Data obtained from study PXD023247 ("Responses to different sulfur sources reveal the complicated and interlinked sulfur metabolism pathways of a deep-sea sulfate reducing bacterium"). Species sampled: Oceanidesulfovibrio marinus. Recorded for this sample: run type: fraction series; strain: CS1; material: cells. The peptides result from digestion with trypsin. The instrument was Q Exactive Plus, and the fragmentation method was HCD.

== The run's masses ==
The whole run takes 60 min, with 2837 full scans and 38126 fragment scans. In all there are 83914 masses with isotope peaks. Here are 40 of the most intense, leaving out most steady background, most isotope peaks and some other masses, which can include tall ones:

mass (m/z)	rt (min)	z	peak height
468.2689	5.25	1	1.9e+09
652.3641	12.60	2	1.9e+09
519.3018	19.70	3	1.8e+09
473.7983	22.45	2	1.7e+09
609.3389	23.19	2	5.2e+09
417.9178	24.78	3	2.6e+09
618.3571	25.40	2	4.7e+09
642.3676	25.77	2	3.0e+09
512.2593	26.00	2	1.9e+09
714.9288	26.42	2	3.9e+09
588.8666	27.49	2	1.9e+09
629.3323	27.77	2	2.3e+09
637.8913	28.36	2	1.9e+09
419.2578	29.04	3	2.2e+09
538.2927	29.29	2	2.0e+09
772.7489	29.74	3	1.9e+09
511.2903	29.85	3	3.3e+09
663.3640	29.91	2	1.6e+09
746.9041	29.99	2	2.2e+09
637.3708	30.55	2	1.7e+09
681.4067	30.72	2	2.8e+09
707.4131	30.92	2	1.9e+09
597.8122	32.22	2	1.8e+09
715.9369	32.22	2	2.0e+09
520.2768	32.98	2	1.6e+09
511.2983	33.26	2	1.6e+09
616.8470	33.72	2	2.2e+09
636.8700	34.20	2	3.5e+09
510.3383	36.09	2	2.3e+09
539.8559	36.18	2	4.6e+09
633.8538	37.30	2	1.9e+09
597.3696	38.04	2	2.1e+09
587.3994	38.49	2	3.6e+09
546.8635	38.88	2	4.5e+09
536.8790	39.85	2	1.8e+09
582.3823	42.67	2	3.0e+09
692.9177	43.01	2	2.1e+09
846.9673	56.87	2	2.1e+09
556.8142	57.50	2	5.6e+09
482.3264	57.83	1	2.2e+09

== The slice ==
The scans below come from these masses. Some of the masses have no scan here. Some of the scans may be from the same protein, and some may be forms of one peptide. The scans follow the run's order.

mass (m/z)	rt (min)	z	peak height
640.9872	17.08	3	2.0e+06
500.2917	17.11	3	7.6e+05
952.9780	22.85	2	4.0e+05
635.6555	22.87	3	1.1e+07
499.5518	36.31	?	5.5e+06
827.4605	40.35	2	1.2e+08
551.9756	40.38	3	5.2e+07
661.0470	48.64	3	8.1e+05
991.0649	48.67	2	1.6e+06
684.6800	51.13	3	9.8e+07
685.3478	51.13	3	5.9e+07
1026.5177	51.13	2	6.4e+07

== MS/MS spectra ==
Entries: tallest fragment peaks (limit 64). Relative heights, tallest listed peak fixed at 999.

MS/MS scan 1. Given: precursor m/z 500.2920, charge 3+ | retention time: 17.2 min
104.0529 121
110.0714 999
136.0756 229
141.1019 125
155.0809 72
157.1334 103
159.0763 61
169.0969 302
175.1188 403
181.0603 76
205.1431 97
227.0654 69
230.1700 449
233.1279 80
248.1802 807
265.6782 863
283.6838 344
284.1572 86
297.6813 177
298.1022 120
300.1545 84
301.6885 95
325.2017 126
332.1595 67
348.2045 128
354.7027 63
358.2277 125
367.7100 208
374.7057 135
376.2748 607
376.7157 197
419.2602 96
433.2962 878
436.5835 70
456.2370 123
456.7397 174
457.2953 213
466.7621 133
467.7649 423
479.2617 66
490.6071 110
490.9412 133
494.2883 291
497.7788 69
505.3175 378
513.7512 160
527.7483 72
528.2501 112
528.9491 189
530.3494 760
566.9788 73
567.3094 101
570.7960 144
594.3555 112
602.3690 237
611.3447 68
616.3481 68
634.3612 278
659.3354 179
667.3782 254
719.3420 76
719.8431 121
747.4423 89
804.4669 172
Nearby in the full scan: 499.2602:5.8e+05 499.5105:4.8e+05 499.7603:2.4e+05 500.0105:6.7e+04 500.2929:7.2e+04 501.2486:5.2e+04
Likeliest peptide: (tmt)-QVHTGLQ(deam)EK(tmt), almost certain, 99%
Source protein: Methyl-accepting chemotaxis protein (E8L03_18995, A0ABX6NKY2)
Peak annotations: immonium H 110.0714 | cleaved tag 230.1700 | b3 2+ 297.6813 | internal GLQ(deam) 300.1545 | b4 2+ 348.2045 | b1 358.2277 | b5-H2O 2+ 367.7100 | y1 376.2748 | b5 2+ 376.7157 | b2 457.2953 | p-H2O 3+ 494.2883 | b7 2+ 497.7788 | y2 505.3175 | b3 594.3555 | y3-H2O 616.3481 | y3 634.3612 | y4 747.4423 | y5 804.4669

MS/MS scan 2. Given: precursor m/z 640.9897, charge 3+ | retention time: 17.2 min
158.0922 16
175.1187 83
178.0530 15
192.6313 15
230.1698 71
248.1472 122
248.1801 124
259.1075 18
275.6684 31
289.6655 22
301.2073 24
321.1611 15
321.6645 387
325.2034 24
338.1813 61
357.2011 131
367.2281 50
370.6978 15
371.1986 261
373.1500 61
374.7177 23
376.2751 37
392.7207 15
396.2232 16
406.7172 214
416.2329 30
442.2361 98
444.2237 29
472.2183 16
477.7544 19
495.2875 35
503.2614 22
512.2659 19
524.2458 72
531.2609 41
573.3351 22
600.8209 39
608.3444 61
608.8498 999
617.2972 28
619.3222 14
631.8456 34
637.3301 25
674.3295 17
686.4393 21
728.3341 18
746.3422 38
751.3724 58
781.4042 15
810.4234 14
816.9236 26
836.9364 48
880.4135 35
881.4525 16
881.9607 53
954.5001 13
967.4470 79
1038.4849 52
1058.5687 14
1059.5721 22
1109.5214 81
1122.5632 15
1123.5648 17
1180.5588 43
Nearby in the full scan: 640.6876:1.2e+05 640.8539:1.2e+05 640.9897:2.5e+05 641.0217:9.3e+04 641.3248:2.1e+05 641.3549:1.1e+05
Likeliest peptide: (tmt)-HQM(ox)VAAASENLGEYR, almost certain, 99%
Source protein: Methyl-accepting chemotaxis protein (E8L03_18995, A0ABX6NKY2)
Peak annotations: y1-NH3 158.0922 | y1 175.1187 | cleaved tag 230.1698 | b2 2+ 248.1472 | b3 2+ 321.6645 | y2 338.1813 | b1 367.2281 | b4 2+ 371.1986 | b5 2+ 406.7172 | b6 2+ 442.2361 | b7 2+ 477.7544 | b2 495.2875 | b8-H2O 2+ 512.2659 | y4 524.2458 | y5-H2O 619.3222 | y5 637.3301 | y6 751.3724 | y7 880.4135 | b7 954.5001 | y8 967.4470 | y9 1038.4849 | y10 1109.5214 | y11 1180.5588

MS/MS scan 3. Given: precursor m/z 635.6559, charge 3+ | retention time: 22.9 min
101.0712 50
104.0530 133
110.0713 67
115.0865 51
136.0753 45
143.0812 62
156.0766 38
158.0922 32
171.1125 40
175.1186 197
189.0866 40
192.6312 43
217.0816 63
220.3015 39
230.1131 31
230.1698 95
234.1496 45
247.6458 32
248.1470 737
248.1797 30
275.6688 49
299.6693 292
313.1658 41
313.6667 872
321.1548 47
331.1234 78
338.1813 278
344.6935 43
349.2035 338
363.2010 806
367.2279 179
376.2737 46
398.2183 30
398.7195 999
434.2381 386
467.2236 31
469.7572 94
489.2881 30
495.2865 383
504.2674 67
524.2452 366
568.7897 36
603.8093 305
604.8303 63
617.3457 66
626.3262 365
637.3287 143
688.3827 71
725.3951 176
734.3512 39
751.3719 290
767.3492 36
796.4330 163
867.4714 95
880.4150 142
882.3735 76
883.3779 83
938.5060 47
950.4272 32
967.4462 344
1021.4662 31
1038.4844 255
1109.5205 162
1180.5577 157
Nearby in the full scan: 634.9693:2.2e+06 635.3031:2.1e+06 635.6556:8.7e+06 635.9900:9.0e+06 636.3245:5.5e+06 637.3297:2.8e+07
Compared with scan 2, this peptide measures about 16.00 Da lighter. Recurring here: scan 2's y4, y5, y6, y7, y8, y9, y10 and y11. Moved by the same mass, divided by the ion's charge: that scan's b3 2+ to 313.6667, b4 2+ to 363.2010, b5 2+ to 398.7195, b6 2+ to 434.2381, b7 to 938.5060.
Likeliest peptide: (tmt)-HQMVAAASENLGEYR, almost certain, 99%
Source protein: Methyl-accepting chemotaxis protein (E8L03_18995, A0ABX6NKY2)
Peak annotations: immonium Q 101.0712 | immonium M 104.0530 | immonium H 110.0713 | internal AA-CO 115.0865 | immonium Y 136.0753 | internal AA 143.0812 | y1-NH3 158.0922 | internal VA 171.1125 | y1 175.1186 | internal SE-CO 189.0866 | internal SE 217.0816 | internal AAS 230.1131 | cleaved tag 230.1698 | b2 2+ 248.1470 | b3 2+ 313.6667 | y2-NH3 321.1548 | internal SEN 331.1234 | y2 338.1813 | b4 2+ 363.2010 | b1 367.2279 | b5 2+ 398.7195 | b6 2+ 434.2381 | y3 467.2236 | b7 2+ 469.7572 | b2 495.2865 | b8-H2O 2+ 504.2674 | y4 524.2452 | b9-H2O 2+ 568.7897 | b3 626.3262 | y5 637.3287 | b4 725.3951 | y6-NH3 734.3512 | y6 751.3719 | b5 796.4330 | b6 867.4714 | y7 880.4150 | b7 938.5060 | y8-NH3 950.4272 | y8 967.4462 | y9 1038.4844 | y10 1109.5205 | y11 1180.5577

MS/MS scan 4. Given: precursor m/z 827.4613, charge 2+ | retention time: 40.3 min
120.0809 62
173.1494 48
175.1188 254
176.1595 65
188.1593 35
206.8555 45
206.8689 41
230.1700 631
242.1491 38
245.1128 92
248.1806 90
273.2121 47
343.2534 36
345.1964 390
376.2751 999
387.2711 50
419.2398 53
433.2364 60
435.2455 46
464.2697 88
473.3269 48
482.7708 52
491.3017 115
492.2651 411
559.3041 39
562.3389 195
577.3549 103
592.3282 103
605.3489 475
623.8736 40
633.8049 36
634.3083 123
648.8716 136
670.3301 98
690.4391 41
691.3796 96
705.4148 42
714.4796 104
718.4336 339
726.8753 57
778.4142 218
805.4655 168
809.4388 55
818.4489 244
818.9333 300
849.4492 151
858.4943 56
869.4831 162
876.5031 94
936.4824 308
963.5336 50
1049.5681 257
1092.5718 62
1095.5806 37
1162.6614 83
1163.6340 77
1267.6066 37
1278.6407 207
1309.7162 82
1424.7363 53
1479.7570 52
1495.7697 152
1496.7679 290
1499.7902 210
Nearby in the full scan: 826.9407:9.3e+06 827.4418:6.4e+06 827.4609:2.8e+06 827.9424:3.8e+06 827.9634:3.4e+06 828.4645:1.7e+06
Likeliest peptide: (tmt)-DFILSASEADK(tmt), almost certain, 99%
Source protein: Methyl-accepting chemotaxis protein (E8L03_18995, A0ABX6NKY2)
Peak annotations: immonium F 120.0809 | cleaved tag 230.1700 | b1 345.1964 | y1 376.2751 | a2 464.2697 | y2 491.3017 | b2 492.2651 | y3 562.3389 | a3 577.3549 | b3 605.3489 | a4 690.4391 | y4 691.3796 | b4 718.4336 | y5 778.4142 | b5 805.4655 | p-H2O 2+ 818.4489 | y6 849.4492 | b6-H2O 858.4943 | b6 876.5031 | y7 936.4824 | b7 963.5336 | y8 1049.5681 | b8 1092.5718 | b10 1278.6407 | y10 1309.7162

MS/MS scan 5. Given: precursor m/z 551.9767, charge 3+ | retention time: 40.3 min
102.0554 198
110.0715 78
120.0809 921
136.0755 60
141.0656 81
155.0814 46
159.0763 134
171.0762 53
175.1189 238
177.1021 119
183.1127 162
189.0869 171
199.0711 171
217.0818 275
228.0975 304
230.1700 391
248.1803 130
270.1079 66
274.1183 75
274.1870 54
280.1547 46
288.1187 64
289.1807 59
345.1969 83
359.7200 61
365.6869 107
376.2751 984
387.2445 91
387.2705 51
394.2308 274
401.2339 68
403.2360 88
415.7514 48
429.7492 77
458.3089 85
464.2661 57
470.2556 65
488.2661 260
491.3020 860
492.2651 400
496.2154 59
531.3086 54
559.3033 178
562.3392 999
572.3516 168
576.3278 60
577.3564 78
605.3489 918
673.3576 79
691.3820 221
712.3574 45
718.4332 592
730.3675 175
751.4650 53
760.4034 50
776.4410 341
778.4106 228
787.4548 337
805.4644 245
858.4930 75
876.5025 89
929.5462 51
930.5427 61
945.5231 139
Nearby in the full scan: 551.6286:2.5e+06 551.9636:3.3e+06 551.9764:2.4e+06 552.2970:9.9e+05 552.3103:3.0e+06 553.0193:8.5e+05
Same neutral mass as scan 4, at another charge and at about the same time. The peaks in common include scan 4's b4, b5, b6, y1, y2, y3, y4 and y5.
Likeliest peptide: (tmt)-DFILSASEADK(tmt), almost certain, 99%
Source protein: Methyl-accepting chemotaxis protein (E8L03_18995, A0ABX6NKY2)
Peak annotations: immonium E 102.0554 | immonium F 120.0809 | internal SA-H2O 141.0656 | internal SA 159.0763 | internal SE-CO 189.0869 | internal SE-H2O 199.0711 | internal SE 217.0818 | cleaved tag 230.1700 | internal ASE-H2O 270.1079 | internal ASE 288.1187 | b1 345.1969 | y1 376.2751 | a2 464.2661 | y2 491.3020 | b2 492.2651 | y3 562.3392 | a3 577.3564 | b3 605.3489 | y4 691.3820 | b4 718.4332 | y5-H2O 760.4034 | y5 778.4106 | b5-H2O 787.4548 | b5 805.4644 | b6-H2O 858.4930 | b6 876.5025 | b7-H2O 945.5231
Probably co-isolated: (tmt)-GNSANGFGFNALVR/3 at m/z 551.63, with y1 175.1189 | y2 274.1870 | y3 387.2705 | b2 401.2339 | y4 458.3089 | b3 488.2661 | b4 559.3033 | y5 572.3516 | b6 730.3675 | y7 776.4410

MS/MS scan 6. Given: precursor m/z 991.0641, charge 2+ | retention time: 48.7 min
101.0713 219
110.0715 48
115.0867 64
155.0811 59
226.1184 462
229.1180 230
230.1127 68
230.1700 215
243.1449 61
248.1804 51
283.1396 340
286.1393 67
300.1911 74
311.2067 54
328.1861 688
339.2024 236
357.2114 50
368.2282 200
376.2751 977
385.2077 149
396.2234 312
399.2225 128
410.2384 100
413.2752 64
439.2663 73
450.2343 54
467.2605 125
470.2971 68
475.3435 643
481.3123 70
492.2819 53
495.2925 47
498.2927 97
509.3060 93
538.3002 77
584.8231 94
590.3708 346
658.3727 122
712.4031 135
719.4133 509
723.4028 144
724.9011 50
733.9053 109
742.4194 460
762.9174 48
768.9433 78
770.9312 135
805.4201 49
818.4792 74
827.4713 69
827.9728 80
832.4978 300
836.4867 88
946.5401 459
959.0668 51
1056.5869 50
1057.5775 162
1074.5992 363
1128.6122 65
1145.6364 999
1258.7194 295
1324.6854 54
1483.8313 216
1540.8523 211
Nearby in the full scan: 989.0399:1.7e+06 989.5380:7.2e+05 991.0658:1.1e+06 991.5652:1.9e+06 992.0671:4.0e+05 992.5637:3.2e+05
Likeliest peptide: LDVLGPQIAQNLEDVK(tmt), almost certain, 99%
Source protein: Methyl-accepting chemotaxis protein (E8L03_18995, A0ABX6NKY2)
Peak annotations: immonium Q 101.0713 | internal GP 155.0811 | internal PQ 226.1184 | b2 229.1180 | cleaved tag 230.1700 | internal GPQ 283.1396 | a3 300.1911 | b3 328.1861 | internal PQI 339.2024 | y1 376.2751 | internal DVLG 385.2077 | internal LGPQ 396.2234 | internal PQIA 410.2384 | a5 470.2971 | y2 475.3435 | b5 498.2927 | internal PQIAQ 538.3002 | y3 590.3708 | y4 719.4133 | b7 723.4028 | y11-NH3 2+ 733.9053 | y11 2+ 742.4194 | y12 2+ 770.9312 | b8-H2O 818.4792 | y13 2+ 827.4713 | y13 2+ isotope 827.9728 | y5 832.4978 | b8 836.4867 | y6 946.5401 | y7-H2O 1056.5869 | y7-NH3 1057.5775 | y7 1074.5992 | y8-NH3 1128.6122 | y8 1145.6364 | y9 1258.7194 | y11 1483.8313 | y12 1540.8523

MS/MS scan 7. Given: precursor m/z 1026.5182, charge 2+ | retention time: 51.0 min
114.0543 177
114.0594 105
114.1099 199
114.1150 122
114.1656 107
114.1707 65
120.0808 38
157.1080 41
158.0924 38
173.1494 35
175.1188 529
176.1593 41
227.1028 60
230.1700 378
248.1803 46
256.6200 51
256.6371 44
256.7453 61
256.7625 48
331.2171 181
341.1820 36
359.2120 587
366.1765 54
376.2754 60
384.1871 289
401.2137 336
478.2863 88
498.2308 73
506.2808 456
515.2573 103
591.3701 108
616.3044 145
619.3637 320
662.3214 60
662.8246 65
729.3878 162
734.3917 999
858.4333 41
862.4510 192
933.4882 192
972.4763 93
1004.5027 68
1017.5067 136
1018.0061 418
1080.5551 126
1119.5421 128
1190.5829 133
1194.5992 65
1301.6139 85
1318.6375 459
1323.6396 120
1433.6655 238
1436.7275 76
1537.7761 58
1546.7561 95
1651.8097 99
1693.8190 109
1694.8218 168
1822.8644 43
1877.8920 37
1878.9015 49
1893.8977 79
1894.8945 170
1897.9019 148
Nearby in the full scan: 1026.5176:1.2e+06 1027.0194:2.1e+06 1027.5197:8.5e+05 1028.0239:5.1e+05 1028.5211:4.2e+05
Likeliest peptide: (tmt)-EFIDQAFNEITNPER, almost certain, 99%
Source protein: Methyl-accepting chemotaxis protein (E8L03_18995, A0ABX6NKY2)
Peak annotations: immonium F 120.0808 | y1-H2O 157.1080 | y1-NH3 158.0924 | y1 175.1188 | internal PE 227.1028 | cleaved tag 230.1700 | a1 331.2171 | b1 359.2120 | y3-NH3 384.1871 | y3 401.2137 | a2 478.2863 | y4-NH3 498.2308 | b2 506.2808 | y4 515.2573 | a3 591.3701 | y5 616.3044 | b3 619.3637 | y6 729.3878 | b4 734.3917 | y7 858.4333 | b5 862.4510 | b6 933.4882 | y8 972.4763 | p-H2O 2+ 1017.5067 | p-NH3 2+ 1018.0061 | b7 1080.5551 | y9 1119.5421 | y10 1190.5829 | b8 1194.5992 | y11-NH3 1301.6139 | y11 1318.6375 | b9 1323.6396 | y12 1433.6655 | b10 1436.7275 | b11 1537.7761 | y13 1546.7561 | b12 1651.8097 | y14 1693.8190 | y14 isotope 1694.8218

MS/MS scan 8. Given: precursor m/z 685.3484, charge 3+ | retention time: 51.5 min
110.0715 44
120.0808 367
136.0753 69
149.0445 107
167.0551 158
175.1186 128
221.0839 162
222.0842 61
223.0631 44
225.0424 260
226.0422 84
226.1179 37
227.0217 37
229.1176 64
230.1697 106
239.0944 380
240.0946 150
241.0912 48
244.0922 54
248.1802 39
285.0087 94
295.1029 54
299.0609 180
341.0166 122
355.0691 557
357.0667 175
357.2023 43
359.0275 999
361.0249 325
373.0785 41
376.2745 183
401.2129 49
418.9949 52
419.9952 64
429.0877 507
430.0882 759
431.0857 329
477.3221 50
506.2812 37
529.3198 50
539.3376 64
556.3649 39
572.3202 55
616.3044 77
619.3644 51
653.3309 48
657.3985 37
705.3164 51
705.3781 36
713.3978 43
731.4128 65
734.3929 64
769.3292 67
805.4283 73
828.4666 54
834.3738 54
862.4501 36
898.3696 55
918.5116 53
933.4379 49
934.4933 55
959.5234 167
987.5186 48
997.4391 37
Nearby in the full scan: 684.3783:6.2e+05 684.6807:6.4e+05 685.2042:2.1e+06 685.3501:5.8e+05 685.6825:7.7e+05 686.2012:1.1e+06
Likeliest peptide: (tmt)-EFIDQAFNEITNPER as its M+2 isotope, about even, 40%
Source protein: Methyl-accepting chemotaxis protein (E8L03_18995, A0ABX6NKY2), if the peptide is right
Peak annotations: immonium F 120.0808 | y1 175.1186 | cleaved tag 230.1697 | y3 401.2129 | b2 506.2812 | y5 616.3044 | b3 619.3644 | b4 734.3929 | b5 862.4501

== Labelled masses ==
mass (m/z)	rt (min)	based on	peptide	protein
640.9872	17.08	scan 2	(tmt)-HQM(ox)VAAASENLGEYR	Methyl-accepting chemotaxis protein (A0ABX6NKY2)
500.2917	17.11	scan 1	(tmt)-QVHTGLQ(deam)EK(tmt)	Methyl-accepting chemotaxis protein (A0ABX6NKY2)
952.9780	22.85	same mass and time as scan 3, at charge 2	(tmt)-HQMVAAASENLGEYR	Methyl-accepting chemotaxis protein (A0ABX6NKY2)
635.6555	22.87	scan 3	(tmt)-HQMVAAASENLGEYR	Methyl-accepting chemotaxis protein (A0ABX6NKY2)
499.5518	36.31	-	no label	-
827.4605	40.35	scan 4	(tmt)-DFILSASEADK(tmt)	Methyl-accepting chemotaxis protein (A0ABX6NKY2)
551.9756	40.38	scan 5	(tmt)-DFILSASEADK(tmt)	Methyl-accepting chemotaxis protein (A0ABX6NKY2)
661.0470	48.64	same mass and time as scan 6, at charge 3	LDVLGPQIAQNLEDVK(tmt)	Methyl-accepting chemotaxis protein (A0ABX6NKY2)
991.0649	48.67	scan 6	LDVLGPQIAQNLEDVK(tmt)	Methyl-accepting chemotaxis protein (A0ABX6NKY2)
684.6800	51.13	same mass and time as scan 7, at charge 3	(tmt)-EFIDQAFNEITNPER	Methyl-accepting chemotaxis protein (A0ABX6NKY2)
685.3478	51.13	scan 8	(tmt)-EFIDQAFNEITNPER as its M+2 isotope (only a guess)	Methyl-accepting chemotaxis protein (A0ABX6NKY2), if the peptide is right
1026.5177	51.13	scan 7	(tmt)-EFIDQAFNEITNPER	Methyl-accepting chemotaxis protein (A0ABX6NKY2)

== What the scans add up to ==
- Scans 1, 2, 3, 4, 5, 6 and 7: 5 peptides of Methyl-accepting chemotaxis protein (E8L03_18995, A0ABX6NKY2). These scans cover residues 65-75, 87-116, 221-229 and 255-270 of its 659 residues. Scan 8 may belong here too.